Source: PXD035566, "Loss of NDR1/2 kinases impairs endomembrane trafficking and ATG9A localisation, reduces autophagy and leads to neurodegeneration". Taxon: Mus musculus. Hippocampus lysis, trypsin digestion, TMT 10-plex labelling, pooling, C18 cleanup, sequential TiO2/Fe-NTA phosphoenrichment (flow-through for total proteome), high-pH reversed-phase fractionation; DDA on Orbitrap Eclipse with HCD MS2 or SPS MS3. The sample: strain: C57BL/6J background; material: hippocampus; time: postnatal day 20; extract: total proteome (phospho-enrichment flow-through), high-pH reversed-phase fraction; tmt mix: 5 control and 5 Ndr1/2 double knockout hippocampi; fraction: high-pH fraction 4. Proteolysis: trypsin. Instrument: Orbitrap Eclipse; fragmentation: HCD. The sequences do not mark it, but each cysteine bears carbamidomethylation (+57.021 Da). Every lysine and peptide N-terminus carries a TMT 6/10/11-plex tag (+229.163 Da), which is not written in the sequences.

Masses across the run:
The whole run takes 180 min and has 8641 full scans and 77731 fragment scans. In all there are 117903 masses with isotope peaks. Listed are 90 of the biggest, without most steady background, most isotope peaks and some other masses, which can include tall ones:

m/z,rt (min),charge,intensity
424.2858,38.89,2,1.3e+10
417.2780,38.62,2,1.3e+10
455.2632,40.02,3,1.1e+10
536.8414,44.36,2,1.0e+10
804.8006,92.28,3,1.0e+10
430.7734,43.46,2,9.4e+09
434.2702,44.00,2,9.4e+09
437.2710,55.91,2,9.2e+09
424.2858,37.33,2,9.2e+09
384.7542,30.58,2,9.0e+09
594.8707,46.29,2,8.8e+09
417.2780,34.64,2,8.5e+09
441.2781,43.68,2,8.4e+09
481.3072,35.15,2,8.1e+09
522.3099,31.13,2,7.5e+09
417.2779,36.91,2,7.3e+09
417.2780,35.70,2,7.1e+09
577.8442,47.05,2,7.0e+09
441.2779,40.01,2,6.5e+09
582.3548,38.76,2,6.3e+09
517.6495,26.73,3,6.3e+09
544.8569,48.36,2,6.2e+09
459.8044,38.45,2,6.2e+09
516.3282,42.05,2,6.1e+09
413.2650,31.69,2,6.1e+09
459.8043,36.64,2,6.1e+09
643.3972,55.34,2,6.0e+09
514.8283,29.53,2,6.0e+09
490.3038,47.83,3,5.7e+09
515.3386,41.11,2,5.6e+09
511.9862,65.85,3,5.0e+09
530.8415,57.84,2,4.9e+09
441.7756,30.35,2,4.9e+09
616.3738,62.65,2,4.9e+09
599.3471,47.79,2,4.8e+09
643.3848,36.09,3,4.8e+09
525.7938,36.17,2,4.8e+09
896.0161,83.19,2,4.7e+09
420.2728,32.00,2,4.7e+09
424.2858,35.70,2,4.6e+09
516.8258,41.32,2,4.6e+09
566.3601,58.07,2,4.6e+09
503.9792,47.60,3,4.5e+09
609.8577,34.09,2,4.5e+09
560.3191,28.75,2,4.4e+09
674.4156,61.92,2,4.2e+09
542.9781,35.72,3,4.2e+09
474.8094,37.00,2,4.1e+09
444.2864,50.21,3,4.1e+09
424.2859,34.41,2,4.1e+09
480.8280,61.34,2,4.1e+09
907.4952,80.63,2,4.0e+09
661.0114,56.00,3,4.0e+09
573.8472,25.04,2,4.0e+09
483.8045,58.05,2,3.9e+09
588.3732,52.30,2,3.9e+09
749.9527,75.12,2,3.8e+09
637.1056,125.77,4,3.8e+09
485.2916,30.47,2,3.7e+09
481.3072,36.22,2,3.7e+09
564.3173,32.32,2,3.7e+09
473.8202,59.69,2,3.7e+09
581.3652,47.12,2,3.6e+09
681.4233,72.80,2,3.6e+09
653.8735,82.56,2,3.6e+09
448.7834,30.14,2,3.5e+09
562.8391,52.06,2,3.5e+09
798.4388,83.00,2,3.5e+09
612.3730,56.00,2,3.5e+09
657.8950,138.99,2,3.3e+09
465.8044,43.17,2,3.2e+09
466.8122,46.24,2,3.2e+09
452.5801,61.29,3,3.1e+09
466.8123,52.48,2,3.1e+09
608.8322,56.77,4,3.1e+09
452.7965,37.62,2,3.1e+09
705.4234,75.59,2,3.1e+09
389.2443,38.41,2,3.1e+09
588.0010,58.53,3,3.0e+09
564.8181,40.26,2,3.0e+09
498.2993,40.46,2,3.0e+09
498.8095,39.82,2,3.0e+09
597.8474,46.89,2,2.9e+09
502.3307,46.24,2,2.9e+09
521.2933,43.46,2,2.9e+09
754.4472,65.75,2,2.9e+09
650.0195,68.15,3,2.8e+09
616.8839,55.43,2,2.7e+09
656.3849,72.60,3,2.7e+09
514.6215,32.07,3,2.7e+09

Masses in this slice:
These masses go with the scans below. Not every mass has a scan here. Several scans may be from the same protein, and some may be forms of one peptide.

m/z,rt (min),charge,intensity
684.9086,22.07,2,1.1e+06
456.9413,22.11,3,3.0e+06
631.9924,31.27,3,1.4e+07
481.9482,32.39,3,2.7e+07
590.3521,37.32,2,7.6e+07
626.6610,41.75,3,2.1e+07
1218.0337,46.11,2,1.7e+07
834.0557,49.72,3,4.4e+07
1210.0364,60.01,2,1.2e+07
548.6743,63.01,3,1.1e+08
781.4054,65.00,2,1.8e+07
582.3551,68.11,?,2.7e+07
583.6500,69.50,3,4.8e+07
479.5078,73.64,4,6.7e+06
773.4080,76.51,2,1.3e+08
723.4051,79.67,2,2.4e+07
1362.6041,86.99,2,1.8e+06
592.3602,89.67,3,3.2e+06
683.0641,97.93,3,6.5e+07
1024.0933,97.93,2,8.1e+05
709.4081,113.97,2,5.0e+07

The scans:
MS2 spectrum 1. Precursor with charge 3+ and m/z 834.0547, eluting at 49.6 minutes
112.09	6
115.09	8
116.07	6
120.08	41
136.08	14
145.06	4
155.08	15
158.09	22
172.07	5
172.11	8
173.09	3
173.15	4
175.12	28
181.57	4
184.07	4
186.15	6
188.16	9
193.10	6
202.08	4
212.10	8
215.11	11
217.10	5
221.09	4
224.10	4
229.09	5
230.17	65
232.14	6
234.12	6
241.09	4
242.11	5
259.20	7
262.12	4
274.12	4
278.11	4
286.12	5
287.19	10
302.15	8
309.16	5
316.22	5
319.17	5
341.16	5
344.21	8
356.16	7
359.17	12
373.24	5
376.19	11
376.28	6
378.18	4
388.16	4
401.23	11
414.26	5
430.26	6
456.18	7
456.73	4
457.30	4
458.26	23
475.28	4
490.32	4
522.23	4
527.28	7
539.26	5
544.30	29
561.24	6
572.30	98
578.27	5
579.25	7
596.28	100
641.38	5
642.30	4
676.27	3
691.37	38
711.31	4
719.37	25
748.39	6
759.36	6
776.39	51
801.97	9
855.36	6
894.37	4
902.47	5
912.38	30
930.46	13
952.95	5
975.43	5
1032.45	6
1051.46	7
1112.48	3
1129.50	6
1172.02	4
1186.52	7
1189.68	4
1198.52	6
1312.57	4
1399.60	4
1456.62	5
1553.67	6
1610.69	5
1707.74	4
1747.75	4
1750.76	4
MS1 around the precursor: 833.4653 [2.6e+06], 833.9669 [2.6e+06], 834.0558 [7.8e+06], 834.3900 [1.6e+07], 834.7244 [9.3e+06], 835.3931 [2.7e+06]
Annotation: [(175.12, "y1"), (232.14, "y2"), (319.17, "y3"), (376.19, "y4"), (539.26, "y5"), (596.28, "y6"), (711.31, "y7"), (356.16, "y7 2+"), (855.36, "y9"), (912.38, "y10"), (287.19, "b1"), (344.21, "b2"), (401.23, "b3"), (458.26, "b4"), (572.30, "b5"), (719.37, "b6"), (776.39, "b7"), (930.46, "b9"), (952.95, "b19 2+"), (158.09, "y1-NH3"), (215.11, "y2-NH3"), (302.15, "y3-NH3"), (359.17, "y4-NH3"), (522.23, "y5-NH3"), (578.27, "y6-H2O"), (579.25, "y6-NH3"), (894.37, "y10-H2O"), (1051.46, "y11-NH3"), (1198.52, "y12-NH3"), (1312.57, "y13-NH3"), (1399.60, "y14-NH3"), (1456.62, "y15-NH3"), (1553.67, "y16-NH3"), (1610.69, "y17-NH3"), (1707.74, "y18-NH3"), (759.36, "b7-NH3"), (259.20, "a1"), (316.22, "a2"), (373.24, "a3"), (430.26, "a4"), (544.30, "a5"), (691.37, "a6"), (748.39, "a7"), (902.47, "a9"), (145.06, "int. GS"), (155.08, "int. GP"), (172.07, "int. GN"), (184.07, "int. SN-H2O"), (193.10, "int. GY-CO"), (202.08, "int. SN"), (212.10, "int. GPG"), (221.09, "int. GY"), (224.10, "int. PGS-H2O"), (229.09, "int. GGN"), (234.12, "int. NF-CO"), (242.11, "int. PGS"), (262.12, "int. NF"), (278.11, "int. GYG"), (286.12, "int. GGGN"), (309.16, "int. GPGP"), (112.09, "Imm-R-NH3"), (120.08, "Imm-F"), (136.08, "Imm-Y"), (230.17, "intact tag")]
Match: GGGGNFGPGPGSNFRGGSDGYGSGR (very strong)

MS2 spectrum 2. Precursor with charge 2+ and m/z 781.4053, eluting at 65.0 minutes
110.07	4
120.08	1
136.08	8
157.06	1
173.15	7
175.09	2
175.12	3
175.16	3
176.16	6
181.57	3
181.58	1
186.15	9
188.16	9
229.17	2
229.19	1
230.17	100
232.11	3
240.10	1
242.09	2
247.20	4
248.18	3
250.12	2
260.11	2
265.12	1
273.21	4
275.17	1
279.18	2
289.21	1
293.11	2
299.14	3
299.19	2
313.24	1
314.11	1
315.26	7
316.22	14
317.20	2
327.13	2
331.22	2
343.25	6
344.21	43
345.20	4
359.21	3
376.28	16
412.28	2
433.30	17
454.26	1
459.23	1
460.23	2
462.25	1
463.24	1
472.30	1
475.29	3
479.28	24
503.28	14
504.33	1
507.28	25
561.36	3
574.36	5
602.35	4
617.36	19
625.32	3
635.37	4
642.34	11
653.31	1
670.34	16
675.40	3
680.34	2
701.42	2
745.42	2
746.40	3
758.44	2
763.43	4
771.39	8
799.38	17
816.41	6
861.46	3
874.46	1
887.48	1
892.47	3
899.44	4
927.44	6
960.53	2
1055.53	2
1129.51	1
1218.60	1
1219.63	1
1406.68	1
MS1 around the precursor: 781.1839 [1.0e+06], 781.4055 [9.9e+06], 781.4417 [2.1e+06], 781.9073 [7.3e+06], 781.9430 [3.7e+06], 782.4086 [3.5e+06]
Annotation: [(376.28, "y1"), (433.30, "y2"), (635.37, "y3"), (763.43, "y4"), (892.47, "y5"), (1055.53, "y6"), (1218.60, "y7"), (344.21, "b1"), (507.28, "b2"), (670.34, "b3"), (799.38, "b4"), (927.44, "b5"), (1129.51, "b6"), (617.36, "y3-H2O"), (745.42, "y4-H2O"), (746.40, "y4-NH3"), (874.46, "y5-H2O"), (653.31, "b3-NH3"), (316.22, "a1"), (479.28, "a2"), (642.34, "a3"), (771.39, "a4"), (899.44, "a5"), (265.12, "int. YE-CO"), (293.11, "int. YE"), (299.14, "int. YY-CO"), (327.13, "int. YY"), (136.08, "Imm-Y"), (230.17, "intact tag")]
Match: NYYEQW[+15.9949]GK (strong)

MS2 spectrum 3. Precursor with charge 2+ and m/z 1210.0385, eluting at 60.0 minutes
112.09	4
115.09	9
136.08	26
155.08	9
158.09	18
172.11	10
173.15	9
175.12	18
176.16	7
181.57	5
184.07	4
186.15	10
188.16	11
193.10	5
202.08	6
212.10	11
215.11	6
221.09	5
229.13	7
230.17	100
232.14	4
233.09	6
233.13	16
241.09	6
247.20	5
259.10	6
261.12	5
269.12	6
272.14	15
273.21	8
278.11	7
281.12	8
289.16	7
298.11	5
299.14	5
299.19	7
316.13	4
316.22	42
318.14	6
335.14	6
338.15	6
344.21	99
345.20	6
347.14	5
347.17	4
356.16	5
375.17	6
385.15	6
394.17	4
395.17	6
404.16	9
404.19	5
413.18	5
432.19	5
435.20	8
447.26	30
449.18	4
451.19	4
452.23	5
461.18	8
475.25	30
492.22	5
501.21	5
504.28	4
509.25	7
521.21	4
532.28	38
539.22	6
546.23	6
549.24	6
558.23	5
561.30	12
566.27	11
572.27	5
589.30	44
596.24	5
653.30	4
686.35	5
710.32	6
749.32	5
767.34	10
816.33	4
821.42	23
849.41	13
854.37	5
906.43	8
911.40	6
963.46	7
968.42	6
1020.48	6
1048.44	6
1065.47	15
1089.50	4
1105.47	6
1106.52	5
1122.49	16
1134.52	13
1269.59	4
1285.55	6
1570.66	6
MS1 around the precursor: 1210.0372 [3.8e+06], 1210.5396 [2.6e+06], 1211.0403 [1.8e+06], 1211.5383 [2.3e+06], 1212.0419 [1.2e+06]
Annotation: [(175.12, "y1"), (232.14, "y2"), (289.16, "y3"), (452.23, "y4"), (509.25, "y5"), (566.27, "y6"), (653.30, "y7"), (710.32, "y8"), (767.34, "y9"), (854.37, "y10"), (911.40, "y11"), (968.42, "y12"), (1065.47, "y13"), (1122.49, "y14"), (1285.55, "y15"), (1570.66, "y19"), (344.21, "b1"), (475.25, "b2"), (532.28, "b3"), (589.30, "b4"), (686.35, "b5"), (849.41, "b6"), (906.43, "b7"), (963.46, "b8"), (1020.48, "b9"), (1134.52, "b10"), (158.09, "y1-NH3"), (215.11, "y2-NH3"), (272.14, "y3-NH3"), (435.20, "y4-NH3"), (492.22, "y5-NH3"), (549.24, "y6-NH3"), (1048.44, "y13-NH3"), (1105.47, "y14-NH3"), (572.27, "b4-NH3"), (316.22, "a1"), (447.26, "a2"), (504.28, "a3"), (561.30, "a4"), (821.42, "a6"), (1106.52, "a10"), (155.08, "int. GP"), (184.07, "int. GGS-H2O"), (193.10, "int. YG-CO"), (202.08, "int. GGS"), (212.10, "int. GGP"), (221.09, "int. YG"), (233.13, "int. PY-CO"), (259.10, "int. GGSG"), (261.12, "int. PY"), (269.12, "int. GPGG"), (278.11, "int. NY"), (299.14, "int. PGGS"), (318.14, "int. GPY"), (335.14, "int. GNY"), (356.16, "int. PGGSG"), (375.17, "int. GGPY"), (413.18, "int. PGGSGG"), (432.19, "int. NYGP"), (546.23, "int. PYGGGN"), (112.09, "Imm-R-NH3"), (136.08, "Imm-Y"), (230.17, "intact tag")]
Match: NMGGPYGGGNYGPGGSGGSGGYGGR (very strong)

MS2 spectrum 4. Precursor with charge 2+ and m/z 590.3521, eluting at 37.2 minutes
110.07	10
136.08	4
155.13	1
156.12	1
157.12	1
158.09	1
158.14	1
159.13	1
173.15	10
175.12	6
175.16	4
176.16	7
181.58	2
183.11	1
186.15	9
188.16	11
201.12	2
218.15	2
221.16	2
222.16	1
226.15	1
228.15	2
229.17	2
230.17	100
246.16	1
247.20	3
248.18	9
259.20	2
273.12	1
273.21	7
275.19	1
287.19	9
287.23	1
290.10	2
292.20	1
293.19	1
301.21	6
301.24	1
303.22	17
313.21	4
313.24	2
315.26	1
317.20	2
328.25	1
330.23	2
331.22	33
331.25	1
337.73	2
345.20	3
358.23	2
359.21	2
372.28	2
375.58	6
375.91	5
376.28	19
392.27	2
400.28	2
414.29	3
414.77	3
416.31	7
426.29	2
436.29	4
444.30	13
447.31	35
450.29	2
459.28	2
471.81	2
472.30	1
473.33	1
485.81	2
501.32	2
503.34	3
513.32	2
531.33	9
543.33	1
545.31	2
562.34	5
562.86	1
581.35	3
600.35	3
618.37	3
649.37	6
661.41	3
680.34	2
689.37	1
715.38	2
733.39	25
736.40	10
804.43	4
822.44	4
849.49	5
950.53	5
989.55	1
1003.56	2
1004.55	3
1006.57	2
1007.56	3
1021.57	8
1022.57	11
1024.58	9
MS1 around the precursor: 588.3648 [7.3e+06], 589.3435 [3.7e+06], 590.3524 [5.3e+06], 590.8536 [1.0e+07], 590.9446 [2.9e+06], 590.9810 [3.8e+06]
Annotation: [(376.28, "y1"), (447.31, "y2"), (562.34, "y3"), (649.37, "y4"), (736.40, "y5"), (849.49, "y6"), (331.22, "b1"), (444.30, "b2"), (531.33, "b3"), (618.37, "b4"), (733.39, "b5"), (804.43, "b6"), (545.31, "y3-NH3"), (426.29, "b2-H2O"), (513.32, "b3-H2O"), (600.35, "b4-H2O"), (715.38, "b5-H2O"), (303.22, "a1"), (416.31, "a2"), (503.34, "a3"), (581.35, "parent-H2O 2+"), (290.10, "int. SSD"), (230.17, "intact tag")]
Match: TLSSDAK (very strong)

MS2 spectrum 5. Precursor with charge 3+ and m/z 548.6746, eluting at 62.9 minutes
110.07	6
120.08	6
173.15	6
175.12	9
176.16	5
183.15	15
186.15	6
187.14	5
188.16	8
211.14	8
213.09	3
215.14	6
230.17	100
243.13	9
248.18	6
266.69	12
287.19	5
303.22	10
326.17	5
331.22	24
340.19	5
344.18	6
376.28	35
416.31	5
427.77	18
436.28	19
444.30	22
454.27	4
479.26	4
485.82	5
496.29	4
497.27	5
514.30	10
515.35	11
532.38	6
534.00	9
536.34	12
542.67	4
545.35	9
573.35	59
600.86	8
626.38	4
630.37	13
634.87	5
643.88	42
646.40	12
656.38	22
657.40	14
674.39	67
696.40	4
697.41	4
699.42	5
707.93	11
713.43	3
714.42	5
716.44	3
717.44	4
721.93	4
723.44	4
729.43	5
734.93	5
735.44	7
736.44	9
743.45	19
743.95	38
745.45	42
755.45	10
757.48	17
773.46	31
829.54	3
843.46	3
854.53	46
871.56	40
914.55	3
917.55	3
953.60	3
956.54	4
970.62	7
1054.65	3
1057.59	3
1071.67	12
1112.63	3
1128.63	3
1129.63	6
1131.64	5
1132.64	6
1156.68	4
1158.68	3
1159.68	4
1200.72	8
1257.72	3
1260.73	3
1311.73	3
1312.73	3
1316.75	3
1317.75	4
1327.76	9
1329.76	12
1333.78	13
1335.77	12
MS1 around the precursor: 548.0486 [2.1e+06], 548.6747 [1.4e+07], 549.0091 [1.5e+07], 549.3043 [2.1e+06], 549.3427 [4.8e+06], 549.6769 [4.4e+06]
Annotation: [(376.28, "y1"), (532.38, "y2"), (266.69, "y2 2+"), (871.56, "y5"), (436.28, "y5 2+"), (970.62, "y6"), (485.82, "y6 2+"), (1071.67, "y7"), (536.34, "y7 2+"), (1200.72, "y8"), (600.86, "y8 2+"), (657.40, "y9 2+"), (331.22, "b1"), (444.30, "b2"), (573.35, "b3"), (674.39, "b4"), (773.46, "b5"), (1112.63, "b8"), (634.87, "b9 2+"), (515.35, "y2-NH3"), (757.48, "y4-NH3"), (854.53, "y5-NH3"), (427.77, "y5-NH3 2+"), (953.60, "y6-NH3"), (1054.65, "y7-NH3"), (656.38, "b4-H2O"), (755.45, "b5-H2O"), (303.22, "a1"), (416.31, "a2"), (545.35, "a3"), (646.40, "a4"), (542.67, "parent-H2O 3+"), (183.15, "int. PL-CO"), (211.14, "int. PL"), (215.14, "int. LE-CO"), (243.13, "int. LE"), (326.17, "int. LET-H2O"), (340.19, "int. PLE"), (344.18, "int. LET"), (496.29, "int. PLER"), (230.17, "intact tag")]
Match: TLETVPLERK (very strong)

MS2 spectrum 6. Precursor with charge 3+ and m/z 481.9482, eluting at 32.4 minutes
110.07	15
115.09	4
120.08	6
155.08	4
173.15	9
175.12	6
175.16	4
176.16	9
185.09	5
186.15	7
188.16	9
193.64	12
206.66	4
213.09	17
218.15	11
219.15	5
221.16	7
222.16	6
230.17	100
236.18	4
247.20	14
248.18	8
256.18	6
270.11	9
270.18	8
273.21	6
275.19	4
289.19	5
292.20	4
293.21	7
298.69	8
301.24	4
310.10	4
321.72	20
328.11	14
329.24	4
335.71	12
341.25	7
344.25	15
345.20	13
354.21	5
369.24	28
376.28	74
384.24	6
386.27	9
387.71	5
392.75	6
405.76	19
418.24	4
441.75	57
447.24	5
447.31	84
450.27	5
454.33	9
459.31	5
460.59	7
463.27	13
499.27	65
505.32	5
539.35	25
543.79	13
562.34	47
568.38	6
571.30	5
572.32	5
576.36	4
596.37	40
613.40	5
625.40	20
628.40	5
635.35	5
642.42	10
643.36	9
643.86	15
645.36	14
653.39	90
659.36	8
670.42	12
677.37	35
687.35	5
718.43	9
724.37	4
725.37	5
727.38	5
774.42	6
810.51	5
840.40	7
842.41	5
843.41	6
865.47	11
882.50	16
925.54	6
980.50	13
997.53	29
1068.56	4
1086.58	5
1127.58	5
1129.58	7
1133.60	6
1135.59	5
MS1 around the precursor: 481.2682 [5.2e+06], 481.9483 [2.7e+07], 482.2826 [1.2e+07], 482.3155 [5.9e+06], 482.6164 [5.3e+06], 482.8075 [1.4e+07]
Annotation: [(376.28, "y1"), (447.31, "y2"), (562.34, "y3"), (677.37, "y4"), (774.42, "y5"), (387.71, "y5 2+"), (386.27, "b1"), (193.64, "b1 2+"), (613.40, "b4"), (670.42, "b5"), (335.71, "b5 2+"), (384.24, "b6 2+"), (882.50, "b7"), (441.75, "b7 2+"), (997.53, "b8"), (499.27, "b8 2+"), (1068.56, "b9"), (659.36, "y4-H2O"), (539.35, "b3-NH3"), (270.18, "b3-NH3 2+"), (596.37, "b4-NH3"), (298.69, "b4-NH3 2+"), (653.39, "b5-NH3"), (865.47, "b7-NH3"), (980.50, "b8-NH3"), (642.42, "a5"), (155.08, "int. GP"), (185.09, "int. PD-CO"), (213.09, "int. PD"), (270.11, "int. GPD"), (328.11, "int. PDD"), (230.17, "intact tag")]
Match: RLGGGPDDAK (very strong)

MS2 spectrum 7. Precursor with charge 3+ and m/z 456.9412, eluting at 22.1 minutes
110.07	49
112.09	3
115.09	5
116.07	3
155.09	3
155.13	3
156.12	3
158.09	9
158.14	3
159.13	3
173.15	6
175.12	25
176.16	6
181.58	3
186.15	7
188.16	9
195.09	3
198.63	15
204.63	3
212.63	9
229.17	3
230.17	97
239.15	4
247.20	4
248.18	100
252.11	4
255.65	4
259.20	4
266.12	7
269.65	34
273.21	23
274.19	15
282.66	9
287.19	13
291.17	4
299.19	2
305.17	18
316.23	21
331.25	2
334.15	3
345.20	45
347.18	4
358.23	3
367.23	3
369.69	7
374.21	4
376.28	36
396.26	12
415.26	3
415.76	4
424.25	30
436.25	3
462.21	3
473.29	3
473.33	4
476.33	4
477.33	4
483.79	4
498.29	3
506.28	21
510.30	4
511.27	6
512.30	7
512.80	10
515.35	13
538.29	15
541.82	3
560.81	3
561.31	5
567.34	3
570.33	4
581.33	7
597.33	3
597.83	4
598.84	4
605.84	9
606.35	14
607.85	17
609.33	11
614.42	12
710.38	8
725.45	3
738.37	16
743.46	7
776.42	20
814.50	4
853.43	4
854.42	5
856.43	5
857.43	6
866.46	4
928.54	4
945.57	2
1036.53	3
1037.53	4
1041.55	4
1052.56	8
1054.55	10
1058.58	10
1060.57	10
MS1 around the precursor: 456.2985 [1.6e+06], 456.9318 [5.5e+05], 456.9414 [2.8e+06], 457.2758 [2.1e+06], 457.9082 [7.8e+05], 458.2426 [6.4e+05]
Annotation: [(376.28, "y1"), (316.23, "y3 2+"), (945.57, "y6"), (473.29, "y6 2+"), (541.82, "y7 2+"), (287.19, "b1"), (424.25, "b2"), (212.63, "b2 2+"), (538.29, "b3"), (269.65, "b3 2+"), (609.33, "b4"), (305.17, "b4 2+"), (738.37, "b5"), (369.69, "b5 2+"), (515.35, "y2-NH3"), (614.42, "y3-NH3"), (743.46, "y4-NH3"), (814.50, "y5-NH3"), (928.54, "y6-NH3"), (259.20, "a1"), (396.26, "a2"), (510.30, "a3"), (581.33, "a4"), (710.38, "a5"), (110.07, "Imm-H"), (112.09, "Imm-R-NH3"), (230.17, "intact tag")]
Match: GHNAEVRK (very strong)

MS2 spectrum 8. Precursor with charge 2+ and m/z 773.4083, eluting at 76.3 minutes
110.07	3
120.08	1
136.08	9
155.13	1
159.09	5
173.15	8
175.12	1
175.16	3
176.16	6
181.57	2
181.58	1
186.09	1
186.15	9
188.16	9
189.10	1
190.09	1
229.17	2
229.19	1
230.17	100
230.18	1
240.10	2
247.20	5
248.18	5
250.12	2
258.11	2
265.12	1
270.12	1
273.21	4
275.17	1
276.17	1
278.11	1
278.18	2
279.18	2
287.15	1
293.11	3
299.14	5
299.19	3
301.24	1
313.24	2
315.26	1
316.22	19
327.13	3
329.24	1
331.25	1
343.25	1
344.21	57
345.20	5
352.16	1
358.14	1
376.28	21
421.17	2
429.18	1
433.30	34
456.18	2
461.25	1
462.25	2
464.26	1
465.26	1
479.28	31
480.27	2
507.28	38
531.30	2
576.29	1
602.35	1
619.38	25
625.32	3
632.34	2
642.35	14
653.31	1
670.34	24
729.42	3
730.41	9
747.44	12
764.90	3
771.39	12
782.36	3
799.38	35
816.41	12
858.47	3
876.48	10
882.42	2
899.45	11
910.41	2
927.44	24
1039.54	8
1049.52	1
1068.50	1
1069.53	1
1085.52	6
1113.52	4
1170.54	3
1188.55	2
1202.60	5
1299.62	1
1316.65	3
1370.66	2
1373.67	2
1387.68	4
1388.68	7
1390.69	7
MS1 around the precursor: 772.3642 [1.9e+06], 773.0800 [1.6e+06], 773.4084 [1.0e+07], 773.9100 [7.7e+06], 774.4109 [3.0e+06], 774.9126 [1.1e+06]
Against scan 2, the neutral mass is about 15.99 Da lighter. Shared peaks include scan 2's b1, b2, b3, b4, b5, y1 and y2. Shifted by that mass: that scan's b6 to 1113.52, y3 to 619.38, y4 to 747.44, y5 to 876.48, y6 to 1039.54.
Annotation: [(376.28, "y1"), (433.30, "y2"), (619.38, "y3"), (747.44, "y4"), (876.48, "y5"), (1039.54, "y6"), (1202.60, "y7"), (344.21, "b1"), (507.28, "b2"), (670.34, "b3"), (799.38, "b4"), (927.44, "b5"), (1113.52, "b6"), (1170.54, "b7"), (602.35, "y3-NH3"), (729.42, "y4-H2O"), (730.41, "y4-NH3"), (858.47, "y5-H2O"), (653.31, "b3-NH3"), (782.36, "b4-NH3"), (910.41, "b5-NH3"), (316.22, "a1"), (479.28, "a2"), (642.35, "a3"), (771.39, "a4"), (899.45, "a5"), (1085.52, "a6"), (764.90, "parent-NH3 2+"), (240.10, "int. EQ-H2O"), (258.11, "int. EQ"), (265.12, "int. YE-CO"), (293.11, "int. YE"), (299.14, "int. YY-CO"), (327.13, "int. YY"), (421.17, "int. YEQ"), (456.18, "int. YYE"), (136.08, "Imm-Y"), (159.09, "Imm-W"), (230.17, "intact tag")]
Match: NYYEQWGK (very strong)

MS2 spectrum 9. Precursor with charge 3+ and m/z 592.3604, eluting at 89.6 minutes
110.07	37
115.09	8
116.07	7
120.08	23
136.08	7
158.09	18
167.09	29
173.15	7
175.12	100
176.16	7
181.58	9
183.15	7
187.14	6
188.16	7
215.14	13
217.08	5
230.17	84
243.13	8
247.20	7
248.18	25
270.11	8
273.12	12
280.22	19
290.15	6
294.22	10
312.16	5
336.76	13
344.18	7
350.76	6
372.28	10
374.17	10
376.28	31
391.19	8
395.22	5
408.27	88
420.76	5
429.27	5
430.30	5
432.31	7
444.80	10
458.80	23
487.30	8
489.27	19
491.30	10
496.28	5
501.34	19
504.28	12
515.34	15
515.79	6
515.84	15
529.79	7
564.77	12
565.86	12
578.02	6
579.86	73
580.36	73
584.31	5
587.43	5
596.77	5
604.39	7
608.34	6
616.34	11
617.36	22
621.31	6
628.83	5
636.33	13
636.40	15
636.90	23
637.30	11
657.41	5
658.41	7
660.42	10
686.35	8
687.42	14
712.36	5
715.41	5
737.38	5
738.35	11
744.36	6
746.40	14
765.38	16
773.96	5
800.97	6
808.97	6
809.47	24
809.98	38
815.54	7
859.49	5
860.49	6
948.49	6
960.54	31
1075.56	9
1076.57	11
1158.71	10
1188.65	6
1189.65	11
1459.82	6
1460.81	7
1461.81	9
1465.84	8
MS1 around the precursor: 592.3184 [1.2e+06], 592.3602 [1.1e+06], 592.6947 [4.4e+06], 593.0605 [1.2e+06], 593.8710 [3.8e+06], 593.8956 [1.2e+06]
Annotation: [(175.12, "y1"), (290.15, "y2"), (391.19, "y3"), (504.28, "y4"), (617.36, "y5"), (746.40, "y6"), (859.49, "y7"), (960.54, "y8"), (1075.56, "y9"), (1188.65, "y10"), (587.43, "b1"), (294.22, "b1 2+"), (350.76, "b2 2+"), (815.54, "b3"), (408.27, "b3 2+"), (458.80, "b4 2+"), (515.34, "b5 2+"), (1158.71, "b6"), (579.86, "b6 2+"), (636.40, "b7 2+"), (158.09, "y1-NH3"), (273.12, "y2-NH3"), (374.17, "y3-NH3"), (344.18, "int. TIE"), (230.17, "intact tag"), (515.84, "b5 2+ isotope"), (580.36, "b6 2+ isotope"), (636.90, "b7 2+ isotope"), (860.49, "y7 isotope"), (1076.57, "y9 isotope")]
Match: KIDTIEIITDR (very strong)

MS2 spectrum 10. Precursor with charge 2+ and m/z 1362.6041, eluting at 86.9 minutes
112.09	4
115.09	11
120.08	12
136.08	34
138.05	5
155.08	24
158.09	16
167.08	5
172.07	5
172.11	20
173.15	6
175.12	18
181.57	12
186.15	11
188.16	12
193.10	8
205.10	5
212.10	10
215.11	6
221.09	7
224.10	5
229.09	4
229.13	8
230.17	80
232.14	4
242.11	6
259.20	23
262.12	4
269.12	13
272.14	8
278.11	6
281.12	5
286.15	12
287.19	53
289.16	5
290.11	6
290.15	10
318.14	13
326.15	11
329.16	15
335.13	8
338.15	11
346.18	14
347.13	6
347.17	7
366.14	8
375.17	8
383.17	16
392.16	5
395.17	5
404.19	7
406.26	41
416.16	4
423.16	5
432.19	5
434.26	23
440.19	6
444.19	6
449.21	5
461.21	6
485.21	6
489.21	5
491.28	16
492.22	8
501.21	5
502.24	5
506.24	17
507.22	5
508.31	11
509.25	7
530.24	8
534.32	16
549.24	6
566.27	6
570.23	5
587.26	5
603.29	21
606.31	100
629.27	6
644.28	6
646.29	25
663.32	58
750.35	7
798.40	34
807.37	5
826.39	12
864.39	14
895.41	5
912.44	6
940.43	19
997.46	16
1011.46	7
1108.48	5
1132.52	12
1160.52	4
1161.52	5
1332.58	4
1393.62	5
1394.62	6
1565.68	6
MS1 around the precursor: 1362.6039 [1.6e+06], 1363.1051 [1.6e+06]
Annotation: [(175.12, "y1"), (232.14, "y2"), (289.16, "y3"), (346.18, "y4"), (509.25, "y5"), (566.27, "y6"), (750.35, "y8"), (807.37, "y9"), (864.39, "y10"), (1011.46, "y11"), (1393.62, "y16"), (287.19, "b1"), (434.26, "b2"), (491.28, "b3"), (606.31, "b4"), (663.32, "b5"), (826.39, "b6"), (940.43, "b7"), (997.46, "b8"), (1160.52, "b9"), (158.09, "y1-NH3"), (215.11, "y2-NH3"), (272.14, "y3-NH3"), (329.16, "y4-NH3"), (492.22, "y5-NH3"), (549.24, "y6-NH3"), (646.29, "y7-NH3"), (1108.48, "y12-NH3"), (259.20, "a1"), (406.26, "a2"), (798.40, "a6"), (912.44, "a7"), (1132.52, "a9"), (155.08, "int. GP"), (172.07, "int. NG"), (193.10, "int. GY-CO"), (205.10, "int. FG"), (212.10, "int. GGP"), (221.09, "int. GY"), (224.10, "int. GSP-H2O"), (229.09, "int. GGN"), (242.11, "int. GSP"), (262.12, "int. NF"), (269.12, "int. GGGP"), (278.11, "int. YN"), (318.14, "int. PGY"), (335.13, "int. GYN"), (375.17, "int. PGYG"), (383.17, "int. PGGGN"), (392.16, "int. GYNG"), (432.19, "int. PGYGG"), (489.21, "int. PGYGGG"), (530.24, "int. PGGGNF"), (112.09, "Imm-R-NH3"), (120.08, "Imm-F"), (136.08, "Imm-Y"), (230.17, "intact tag"), (1161.52, "b9 isotope"), (1394.62, "y16 isotope")]
Match: GFGDGYNGYGGGPGGGNFGGSPGYGGGR (very strong)

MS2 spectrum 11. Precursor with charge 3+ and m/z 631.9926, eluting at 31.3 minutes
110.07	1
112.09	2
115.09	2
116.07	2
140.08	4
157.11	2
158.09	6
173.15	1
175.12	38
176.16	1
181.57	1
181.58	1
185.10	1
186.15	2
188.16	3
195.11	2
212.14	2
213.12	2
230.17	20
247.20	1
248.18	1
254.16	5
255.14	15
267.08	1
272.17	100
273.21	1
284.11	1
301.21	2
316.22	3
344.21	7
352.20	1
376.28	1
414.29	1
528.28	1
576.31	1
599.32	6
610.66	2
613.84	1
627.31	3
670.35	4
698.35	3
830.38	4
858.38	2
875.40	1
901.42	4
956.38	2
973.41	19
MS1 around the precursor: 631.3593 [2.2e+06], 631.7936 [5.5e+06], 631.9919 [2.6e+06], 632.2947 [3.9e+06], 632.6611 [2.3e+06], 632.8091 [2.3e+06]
Annotation: [(175.12, "y1"), (576.31, "y5"), (301.21, "b1"), (414.29, "b2"), (157.11, "y1-H2O"), (158.09, "y1-NH3"), (273.21, "a1"), (610.66, "parent-CH4SO 3+"), (112.09, "Imm-R-NH3"), (230.17, "intact tag")]
Match: ALSRQEM[+15.9949]QEVQSSR (strong)

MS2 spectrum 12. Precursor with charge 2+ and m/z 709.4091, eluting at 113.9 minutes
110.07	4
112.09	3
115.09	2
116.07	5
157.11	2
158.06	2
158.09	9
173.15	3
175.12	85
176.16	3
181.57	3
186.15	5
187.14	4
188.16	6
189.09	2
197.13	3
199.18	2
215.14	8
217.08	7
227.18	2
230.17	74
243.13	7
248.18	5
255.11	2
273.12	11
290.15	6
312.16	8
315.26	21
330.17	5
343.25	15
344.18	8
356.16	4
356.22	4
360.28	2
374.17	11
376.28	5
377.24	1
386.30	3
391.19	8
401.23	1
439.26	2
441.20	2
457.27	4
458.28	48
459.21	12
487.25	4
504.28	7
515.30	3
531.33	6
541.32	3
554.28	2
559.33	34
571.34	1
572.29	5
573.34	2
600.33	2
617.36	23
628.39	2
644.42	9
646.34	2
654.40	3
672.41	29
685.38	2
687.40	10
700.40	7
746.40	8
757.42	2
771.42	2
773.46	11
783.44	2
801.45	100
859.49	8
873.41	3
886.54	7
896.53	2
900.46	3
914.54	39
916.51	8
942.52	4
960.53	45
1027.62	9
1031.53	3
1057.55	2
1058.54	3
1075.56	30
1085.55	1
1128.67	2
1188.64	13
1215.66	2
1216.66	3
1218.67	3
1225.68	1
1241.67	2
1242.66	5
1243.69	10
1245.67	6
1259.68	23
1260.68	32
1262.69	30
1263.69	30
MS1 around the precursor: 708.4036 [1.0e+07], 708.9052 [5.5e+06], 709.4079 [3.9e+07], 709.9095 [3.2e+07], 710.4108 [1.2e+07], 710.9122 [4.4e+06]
Against scan 9, the neutral mass is about 357.26 Da lighter. Shared peaks include scan 9's y2, y3, y4, y5, y6, y7, y8 and y9. Shifted by that mass: scan 9's b3 to 458.28 (b2 here), b6 to 801.45 (b5 here).
Annotation: [(175.12, "y1"), (290.15, "y2"), (391.19, "y3"), (504.28, "y4"), (617.36, "y5"), (746.40, "y6"), (859.49, "y7"), (960.53, "y8"), (1075.56, "y9"), (343.25, "b1"), (458.28, "b2"), (559.33, "b3"), (672.41, "b4"), (801.45, "b5"), (914.54, "b6"), (1027.62, "b7"), (1128.67, "b8"), (1243.69, "b9"), (157.11, "y1-H2O"), (158.09, "y1-NH3"), (273.12, "y2-NH3"), (374.17, "y3-NH3"), (487.25, "y4-NH3"), (600.33, "y5-NH3"), (942.52, "y8-H2O"), (1057.55, "y9-H2O"), (1058.54, "y9-NH3"), (541.32, "b3-H2O"), (654.40, "b4-H2O"), (783.44, "b5-H2O"), (896.53, "b6-H2O"), (1225.68, "b9-H2O"), (315.26, "a1"), (531.33, "a3"), (644.42, "a4"), (773.46, "a5"), (886.54, "a6"), (700.40, "parent-H2O 2+"), (187.14, "int. TI-CO"), (189.09, "int. DT-CO"), (197.13, "int. TI-H2O"), (199.18, "int. II-CO"), (215.14, "int. TI"), (217.08, "int. DT"), (227.18, "int. II"), (243.13, "int. IE"), (312.16, "int. DTI-H2O"), (330.17, "int. DTI"), (344.18, "int. TIE"), (356.22, "int. IEI"), (457.27, "int. TIEI"), (459.21, "int. DTIE"), (112.09, "Imm-R-NH3"), (230.17, "intact tag")]
Match: IDTIEIITDR (very strong)

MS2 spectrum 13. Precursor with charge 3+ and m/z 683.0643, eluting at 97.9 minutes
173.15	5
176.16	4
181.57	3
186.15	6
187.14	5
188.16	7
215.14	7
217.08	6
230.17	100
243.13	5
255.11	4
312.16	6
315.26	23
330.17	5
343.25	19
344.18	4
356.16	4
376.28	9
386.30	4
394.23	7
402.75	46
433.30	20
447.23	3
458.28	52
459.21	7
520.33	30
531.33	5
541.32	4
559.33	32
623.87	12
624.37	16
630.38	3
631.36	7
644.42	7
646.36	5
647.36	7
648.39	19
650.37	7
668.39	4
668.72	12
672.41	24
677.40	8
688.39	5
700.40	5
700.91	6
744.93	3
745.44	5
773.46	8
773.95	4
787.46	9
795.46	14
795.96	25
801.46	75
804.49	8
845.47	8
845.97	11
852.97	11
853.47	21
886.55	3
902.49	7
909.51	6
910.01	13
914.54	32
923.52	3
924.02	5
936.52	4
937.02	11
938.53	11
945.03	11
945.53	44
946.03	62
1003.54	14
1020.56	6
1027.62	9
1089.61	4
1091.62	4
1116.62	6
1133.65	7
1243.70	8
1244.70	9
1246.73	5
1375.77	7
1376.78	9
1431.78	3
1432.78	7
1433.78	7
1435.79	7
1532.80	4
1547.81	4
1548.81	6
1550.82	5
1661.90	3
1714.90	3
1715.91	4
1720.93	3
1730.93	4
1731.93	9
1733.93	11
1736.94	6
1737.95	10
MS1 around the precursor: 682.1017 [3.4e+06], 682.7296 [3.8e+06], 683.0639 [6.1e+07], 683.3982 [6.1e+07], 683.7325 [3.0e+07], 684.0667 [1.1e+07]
Compared with scan 12, the neutral mass is about 629.37 Da heavier. Shared peaks include scan 12's b1, b2, b3, b4, b5, b6, b7 and b9. Moved by the same mass: scan 12's y1 to 804.49 (y5 here), y3 to 1020.56 (y7 here), y4 to 1133.65 (y8 here), y5 to 1246.73 (y9 here), y6 to 1375.77 (y10 here).
Annotation: [(376.28, "y1"), (433.30, "y2"), (520.33, "y3"), (648.39, "y4"), (804.49, "y5"), (402.75, "y5 2+"), (1020.56, "y7"), (1133.65, "y8"), (1246.73, "y9"), (623.87, "y9 2+"), (1375.77, "y10"), (688.39, "y10 2+"), (744.93, "y11 2+"), (795.46, "y12 2+"), (852.97, "y13 2+"), (343.25, "b1"), (458.28, "b2"), (559.33, "b3"), (672.41, "b4"), (801.46, "b5"), (914.54, "b6"), (1027.62, "b7"), (1243.70, "b9"), (700.40, "b10 2+"), (630.38, "y4-H2O"), (631.36, "y4-NH3"), (787.46, "y5-NH3"), (394.23, "y5-NH3 2+"), (902.49, "y6-NH3"), (1003.54, "y7-NH3"), (1116.62, "y8-NH3"), (541.32, "b3-H2O"), (315.26, "a1"), (531.33, "a3"), (644.42, "a4"), (773.46, "a5"), (886.55, "a6"), (677.40, "parent-NH3 3+"), (187.14, "int. TI-CO"), (215.14, "int. TI"), (217.08, "int. DT"), (243.13, "int. IE"), (312.16, "int. DTI-H2O"), (330.17, "int. DTI"), (344.18, "int. TIE"), (459.21, "int. DTIE"), (230.17, "intact tag"), (624.37, "y9 2+ isotope"), (700.91, "b10 2+ isotope"), (745.44, "y11 2+ isotope"), (795.96, "y12 2+ isotope"), (853.47, "y13 2+ isotope"), (1244.70, "b9 isotope"), (1376.78, "y10 isotope")]
Match: IDTIEIITDRQSGK (very strong)

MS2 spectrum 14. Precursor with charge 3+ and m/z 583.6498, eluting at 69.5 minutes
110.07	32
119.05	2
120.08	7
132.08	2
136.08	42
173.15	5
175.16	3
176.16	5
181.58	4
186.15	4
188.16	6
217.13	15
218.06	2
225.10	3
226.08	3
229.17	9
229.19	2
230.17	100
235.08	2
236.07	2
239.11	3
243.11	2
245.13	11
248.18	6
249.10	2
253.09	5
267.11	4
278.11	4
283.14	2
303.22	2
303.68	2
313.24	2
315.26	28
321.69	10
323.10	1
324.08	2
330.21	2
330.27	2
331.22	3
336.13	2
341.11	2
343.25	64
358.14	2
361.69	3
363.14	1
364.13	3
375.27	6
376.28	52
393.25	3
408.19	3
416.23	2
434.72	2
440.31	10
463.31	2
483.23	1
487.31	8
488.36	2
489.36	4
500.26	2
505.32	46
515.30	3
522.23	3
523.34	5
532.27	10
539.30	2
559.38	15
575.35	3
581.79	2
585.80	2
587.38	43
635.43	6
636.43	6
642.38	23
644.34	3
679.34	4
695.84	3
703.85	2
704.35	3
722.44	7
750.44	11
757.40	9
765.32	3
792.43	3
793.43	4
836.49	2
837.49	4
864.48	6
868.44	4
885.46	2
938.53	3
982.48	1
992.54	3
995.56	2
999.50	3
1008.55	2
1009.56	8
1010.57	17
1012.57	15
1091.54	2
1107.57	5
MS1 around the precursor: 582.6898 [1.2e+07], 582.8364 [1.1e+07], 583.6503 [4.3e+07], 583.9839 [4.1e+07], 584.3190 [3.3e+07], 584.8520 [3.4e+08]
Annotation: [(376.28, "y1"), (505.32, "y2"), (642.38, "y3"), (321.69, "y3 2+"), (757.40, "y4"), (885.46, "y5"), (999.50, "y6"), (500.26, "y6 2+"), (581.79, "y7 2+"), (703.85, "y9 2+"), (343.25, "b1"), (440.31, "b2"), (587.38, "b3"), (750.44, "b4"), (864.48, "b5"), (992.54, "b6"), (1107.57, "b7"), (487.31, "y2-H2O"), (868.44, "y5-NH3"), (434.72, "y5-NH3 2+"), (982.48, "y6-NH3"), (315.26, "a1"), (559.38, "a3"), (722.44, "a4"), (836.49, "a5"), (217.13, "int. PF-CO"), (225.10, "int. DH-CO"), (239.11, "int. HE-CO"), (243.11, "int. NQ"), (245.13, "int. PF"), (249.10, "int. HE-H2O"), (253.09, "int. DH"), (267.11, "int. HE"), (278.11, "int. YN"), (358.14, "int. NQD"), (408.19, "int. PFY"), (522.23, "int. PFYN"), (765.32, "int. PFYNQD"), (110.07, "Imm-H"), (120.08, "Imm-F"), (136.08, "Imm-Y"), (230.17, "intact tag")]
Match: LPFYNQDHEK (very strong)

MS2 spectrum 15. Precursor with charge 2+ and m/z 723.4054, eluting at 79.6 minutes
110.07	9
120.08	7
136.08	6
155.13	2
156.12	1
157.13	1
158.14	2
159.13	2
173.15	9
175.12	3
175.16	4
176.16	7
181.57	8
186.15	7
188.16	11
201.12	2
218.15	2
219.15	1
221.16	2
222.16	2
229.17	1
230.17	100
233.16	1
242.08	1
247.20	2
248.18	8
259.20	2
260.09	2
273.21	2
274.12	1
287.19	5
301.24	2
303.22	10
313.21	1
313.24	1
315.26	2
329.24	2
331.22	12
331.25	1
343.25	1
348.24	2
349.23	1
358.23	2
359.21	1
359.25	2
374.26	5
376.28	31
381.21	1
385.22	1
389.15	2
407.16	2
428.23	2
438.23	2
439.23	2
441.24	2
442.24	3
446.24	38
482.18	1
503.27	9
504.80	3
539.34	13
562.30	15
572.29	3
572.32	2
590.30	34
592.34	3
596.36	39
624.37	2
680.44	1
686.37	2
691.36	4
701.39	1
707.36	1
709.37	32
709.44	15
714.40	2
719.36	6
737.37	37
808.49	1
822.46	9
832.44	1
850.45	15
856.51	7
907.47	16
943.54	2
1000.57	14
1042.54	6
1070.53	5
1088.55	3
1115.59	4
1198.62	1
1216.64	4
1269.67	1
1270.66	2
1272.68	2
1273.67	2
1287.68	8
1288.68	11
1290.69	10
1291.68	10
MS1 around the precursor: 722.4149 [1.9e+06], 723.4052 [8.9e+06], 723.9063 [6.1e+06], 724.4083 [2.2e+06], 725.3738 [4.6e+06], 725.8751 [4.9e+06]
Annotation: [(376.28, "y1"), (539.34, "y2"), (596.36, "y3"), (709.44, "y4"), (856.51, "y5"), (943.54, "y6"), (1000.57, "y7"), (1115.59, "y8"), (331.22, "b1"), (446.24, "b2"), (503.27, "b3"), (590.30, "b4"), (737.37, "b5"), (850.45, "b6"), (907.47, "b7"), (1070.53, "b8"), (359.25, "y1-NH3"), (428.23, "b2-H2O"), (572.29, "b4-H2O"), (719.36, "b5-H2O"), (832.44, "b6-H2O"), (303.22, "a1"), (562.30, "a4"), (709.37, "a5"), (822.46, "a6"), (1042.54, "a8"), (714.40, "parent-H2O 2+"), (242.08, "int. DGS-H2O"), (260.09, "int. DGS"), (407.16, "int. DGSF"), (120.08, "Imm-F"), (136.08, "Imm-Y"), (230.17, "intact tag")]
Match: TDGSFIGYK (very strong)

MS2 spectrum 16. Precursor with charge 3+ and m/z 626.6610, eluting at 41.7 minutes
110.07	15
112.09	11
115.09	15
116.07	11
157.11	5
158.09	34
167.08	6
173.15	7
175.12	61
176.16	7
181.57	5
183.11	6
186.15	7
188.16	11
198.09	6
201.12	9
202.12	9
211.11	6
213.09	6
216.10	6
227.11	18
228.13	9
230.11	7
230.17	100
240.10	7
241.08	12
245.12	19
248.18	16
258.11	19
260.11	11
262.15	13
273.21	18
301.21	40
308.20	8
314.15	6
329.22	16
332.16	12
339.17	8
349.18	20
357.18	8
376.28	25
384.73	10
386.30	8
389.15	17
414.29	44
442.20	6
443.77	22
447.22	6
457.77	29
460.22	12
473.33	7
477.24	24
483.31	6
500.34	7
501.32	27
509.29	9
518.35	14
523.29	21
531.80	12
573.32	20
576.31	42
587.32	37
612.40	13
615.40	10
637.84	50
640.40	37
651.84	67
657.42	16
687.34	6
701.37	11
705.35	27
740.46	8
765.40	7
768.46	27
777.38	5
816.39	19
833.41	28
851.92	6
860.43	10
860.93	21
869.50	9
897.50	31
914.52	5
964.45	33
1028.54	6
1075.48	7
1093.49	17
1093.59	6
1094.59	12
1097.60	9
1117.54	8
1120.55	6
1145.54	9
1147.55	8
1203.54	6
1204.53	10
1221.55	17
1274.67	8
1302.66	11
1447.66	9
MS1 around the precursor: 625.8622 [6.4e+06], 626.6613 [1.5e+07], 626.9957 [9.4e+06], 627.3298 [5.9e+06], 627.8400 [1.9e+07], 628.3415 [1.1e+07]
Against scan 11, this peptide measures about 15.99 Da lighter. Shared peaks include scan 11's b1, b2, y1 and y5.
Annotation: [(175.12, "y1"), (262.15, "y2"), (349.18, "y3"), (477.24, "y4"), (576.31, "y5"), (705.35, "y6"), (833.41, "y7"), (964.45, "y8"), (1093.49, "y9"), (1221.55, "y10"), (301.21, "b1"), (414.29, "b2"), (501.32, "b3"), (657.42, "b4"), (329.22, "b4 2+"), (914.52, "b6"), (457.77, "b6 2+"), (523.29, "b7 2+"), (587.32, "b8 2+"), (1302.66, "b9"), (651.84, "b9 2+"), (701.37, "b10 2+"), (765.40, "b11 2+"), (157.11, "y1-H2O"), (158.09, "y1-NH3"), (245.12, "y2-NH3"), (332.16, "y3-NH3"), (460.22, "y4-NH3"), (687.34, "y6-H2O"), (816.39, "y7-NH3"), (1075.48, "y9-H2O"), (1203.54, "y10-H2O"), (1204.53, "y10-NH3"), (1447.66, "y12-NH3"), (483.31, "b3-H2O"), (640.40, "b4-NH3"), (768.46, "b5-NH3"), (384.73, "b5-NH3 2+"), (897.50, "b6-NH3"), (1028.54, "b7-NH3"), (273.21, "a1"), (386.30, "a2"), (473.33, "a3"), (1274.67, "a9"), (183.11, "int. LS-H2O"), (198.09, "int. QS-H2O"), (201.12, "int. LS"), (216.10, "int. QS"), (228.13, "int. VQ"), (230.11, "int. QE-CO"), (240.10, "int. QE-H2O"), (258.11, "int. QE"), (260.11, "int. MQ"), (339.17, "int. QEV-H2O"), (357.18, "int. QEV"), (389.15, "int. QEM"), (112.09, "Imm-R-NH3"), (230.17, "intact tag")]
Match: ALSRQEMQEVQSSR (very strong)

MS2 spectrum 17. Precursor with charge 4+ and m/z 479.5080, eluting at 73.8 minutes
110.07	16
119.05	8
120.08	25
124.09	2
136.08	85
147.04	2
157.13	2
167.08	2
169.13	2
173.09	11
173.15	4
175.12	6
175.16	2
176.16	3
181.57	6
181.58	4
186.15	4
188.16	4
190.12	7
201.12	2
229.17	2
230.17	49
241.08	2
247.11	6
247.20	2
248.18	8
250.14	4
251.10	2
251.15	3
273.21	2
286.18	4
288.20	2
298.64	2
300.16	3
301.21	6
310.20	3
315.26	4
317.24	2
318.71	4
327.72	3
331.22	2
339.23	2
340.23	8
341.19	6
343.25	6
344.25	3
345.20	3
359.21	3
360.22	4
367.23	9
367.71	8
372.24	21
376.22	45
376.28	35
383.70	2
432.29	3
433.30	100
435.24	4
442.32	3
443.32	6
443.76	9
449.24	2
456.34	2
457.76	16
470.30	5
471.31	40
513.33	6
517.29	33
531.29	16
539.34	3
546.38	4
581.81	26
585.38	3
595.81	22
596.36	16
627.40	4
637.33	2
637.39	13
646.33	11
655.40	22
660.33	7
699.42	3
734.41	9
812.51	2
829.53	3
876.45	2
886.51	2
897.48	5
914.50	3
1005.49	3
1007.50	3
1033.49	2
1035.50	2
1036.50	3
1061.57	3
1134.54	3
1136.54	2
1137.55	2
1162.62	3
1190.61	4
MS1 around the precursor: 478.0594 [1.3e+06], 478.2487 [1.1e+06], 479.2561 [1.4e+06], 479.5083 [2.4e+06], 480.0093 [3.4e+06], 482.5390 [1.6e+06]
Annotation: [(376.28, "y1"), (433.30, "y2"), (596.36, "y3"), (367.23, "b1"), (318.71, "b3 2+"), (376.22, "b4 2+"), (251.15, "b4 3+"), (914.50, "b5"), (457.76, "b5 2+"), (1061.57, "b6"), (531.29, "b6 2+"), (1190.61, "b7"), (595.81, "b7 2+"), (660.33, "b8 2+"), (310.20, "b3-NH3 2+"), (734.41, "b4-NH3"), (367.71, "b4-NH3 2+"), (897.48, "b5-NH3"), (449.24, "b5-NH3 2+"), (339.23, "a1"), (886.51, "a5"), (1162.62, "a7"), (110.07, "Imm-H"), (120.08, "Imm-F"), (136.08, "Imm-Y"), (230.17, "intact tag")]
Match: HLRDYFEEYGK (very strong)

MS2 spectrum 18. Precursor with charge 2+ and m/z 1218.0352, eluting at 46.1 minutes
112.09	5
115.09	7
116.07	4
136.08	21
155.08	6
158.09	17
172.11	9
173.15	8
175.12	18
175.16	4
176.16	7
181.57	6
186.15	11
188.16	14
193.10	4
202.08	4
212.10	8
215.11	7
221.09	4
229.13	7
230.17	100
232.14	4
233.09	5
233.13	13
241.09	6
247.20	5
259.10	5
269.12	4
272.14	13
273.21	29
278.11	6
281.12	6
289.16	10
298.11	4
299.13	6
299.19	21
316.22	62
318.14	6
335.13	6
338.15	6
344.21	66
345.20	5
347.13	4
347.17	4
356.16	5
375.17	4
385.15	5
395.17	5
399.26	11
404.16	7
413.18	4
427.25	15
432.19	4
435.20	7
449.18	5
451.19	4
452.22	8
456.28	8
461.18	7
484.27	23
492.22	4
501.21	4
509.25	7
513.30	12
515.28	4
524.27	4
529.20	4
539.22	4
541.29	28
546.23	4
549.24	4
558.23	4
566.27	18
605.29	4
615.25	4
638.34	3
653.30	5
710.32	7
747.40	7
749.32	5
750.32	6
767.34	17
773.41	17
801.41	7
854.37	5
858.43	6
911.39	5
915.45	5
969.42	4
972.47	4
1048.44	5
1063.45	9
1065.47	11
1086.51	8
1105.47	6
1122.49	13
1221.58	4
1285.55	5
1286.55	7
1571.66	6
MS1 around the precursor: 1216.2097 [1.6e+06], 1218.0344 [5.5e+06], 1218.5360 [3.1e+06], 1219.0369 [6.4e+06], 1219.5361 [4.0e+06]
Against scan 3, the neutral mass is about 15.99 Da heavier. Recurring here: scan 3's y7, y8, y9, y10, y11, y13, y14 and y15. Moved by the same mass: scan 3's b4 to 605.29.
Annotation: [(175.12, "y1"), (232.14, "y2"), (289.16, "y3"), (452.22, "y4"), (509.25, "y5"), (566.27, "y6"), (653.30, "y7"), (710.32, "y8"), (767.34, "y9"), (854.37, "y10"), (911.39, "y11"), (1065.47, "y13"), (1122.49, "y14"), (1285.55, "y15"), (344.21, "b1"), (605.29, "b4"), (158.09, "y1-NH3"), (215.11, "y2-NH3"), (272.14, "y3-NH3"), (435.20, "y4-NH3"), (492.22, "y5-NH3"), (549.24, "y6-NH3"), (750.32, "y9-NH3"), (1048.44, "y13-NH3"), (1105.47, "y14-NH3"), (427.25, "b2-CH4SO"), (484.27, "b3-CH4SO"), (541.29, "b4-CH4SO"), (638.34, "b5-CH4SO"), (801.41, "b6-CH4SO"), (858.43, "b7-CH4SO"), (915.45, "b8-CH4SO"), (972.47, "b9-CH4SO"), (1086.51, "b10-CH4SO"), (316.22, "a1"), (202.08, "int. GGS"), (212.10, "int. GGP"), (259.10, "int. GGSG"), (269.12, "int. GPGG"), (278.11, "int. YGG"), (299.13, "int. PGGS"), (318.14, "int. GPY"), (335.13, "int. GNY"), (356.16, "int. PGGSG"), (375.17, "int. GGPY"), (413.18, "int. PGGSGG"), (432.19, "int. NYGP"), (546.23, "int. PYGGGN"), (112.09, "Imm-R-NH3"), (136.08, "Imm-Y"), (230.17, "intact tag"), (1286.55, "y15 isotope")]
Match: NM[+15.9949]GGPYGGGNYGPGGSGGSGGYGGR (very strong)

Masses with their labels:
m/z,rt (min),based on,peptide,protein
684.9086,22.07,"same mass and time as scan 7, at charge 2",GHNAEVRK,Hnrnpa2b1
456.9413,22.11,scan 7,GHNAEVRK,Hnrnpa2b1
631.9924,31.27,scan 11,ALSRQEM[+15.9949]QEVQSSR,Hnrnpa2b1
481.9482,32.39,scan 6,RLGGGPDDAK,Akt3
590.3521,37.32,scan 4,TLSSDAK,Akt3
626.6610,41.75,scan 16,ALSRQEMQEVQSSR,Hnrnpa2b1
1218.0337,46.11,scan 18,NM[+15.9949]GGPYGGGNYGPGGSGGSGGYGGR,Hnrnpa2b1
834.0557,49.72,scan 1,GGGGNFGPGPGSNFRGGSDGYGSGR,Hnrnpa2b1
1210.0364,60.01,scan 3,NMGGPYGGGNYGPGGSGGSGGYGGR,Hnrnpa2b1
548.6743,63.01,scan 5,TLETVPLERK,Hnrnpa2b1
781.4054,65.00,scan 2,NYYEQW[+15.9949]GK,Hnrnpa2b1
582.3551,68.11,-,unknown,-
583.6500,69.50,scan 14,LPFYNQDHEK,Akt3 (or a close relative)
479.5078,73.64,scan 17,HLRDYFEEYGK,Hnrnpa2b1
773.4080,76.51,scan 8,NYYEQWGK,Hnrnpa2b1
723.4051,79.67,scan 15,TDGSFIGYK,Akt3
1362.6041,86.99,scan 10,GFGDGYNGYGGGPGGGNFGGSPGYGGGR,Hnrnpa2b1
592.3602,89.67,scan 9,KIDTIEIITDR,Hnrnpa2b1
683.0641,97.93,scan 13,IDTIEIITDRQSGK,Hnrnpa2b1
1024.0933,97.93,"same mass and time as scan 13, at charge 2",IDTIEIITDRQSGK,Hnrnpa2b1
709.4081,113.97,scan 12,IDTIEIITDR,Hnrnpa2b1

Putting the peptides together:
- Scans 1, 2, 3, 5, 7, 8, 9, 10, 11, 12, 13, 16, 17 and 18: 11 peptides of Heterogeneous nuclear ribonucleoproteins A2/B1 (Hnrnpa2b1, O88569). These scans cover residues 4-13, 39-46, 127-151, 179-200, 214-266 and 326-350 of its 353 residues.
- Scans 4, 6, 14 and 15: 4 peptides of RAC-gamma serine/threonine-protein kinase (Akt3, Q9WUA6). These scans cover residues 31-39, 344-353, 368-374 and 388-397 of its 479 residues. 1 of the peptides could also come from a close relative.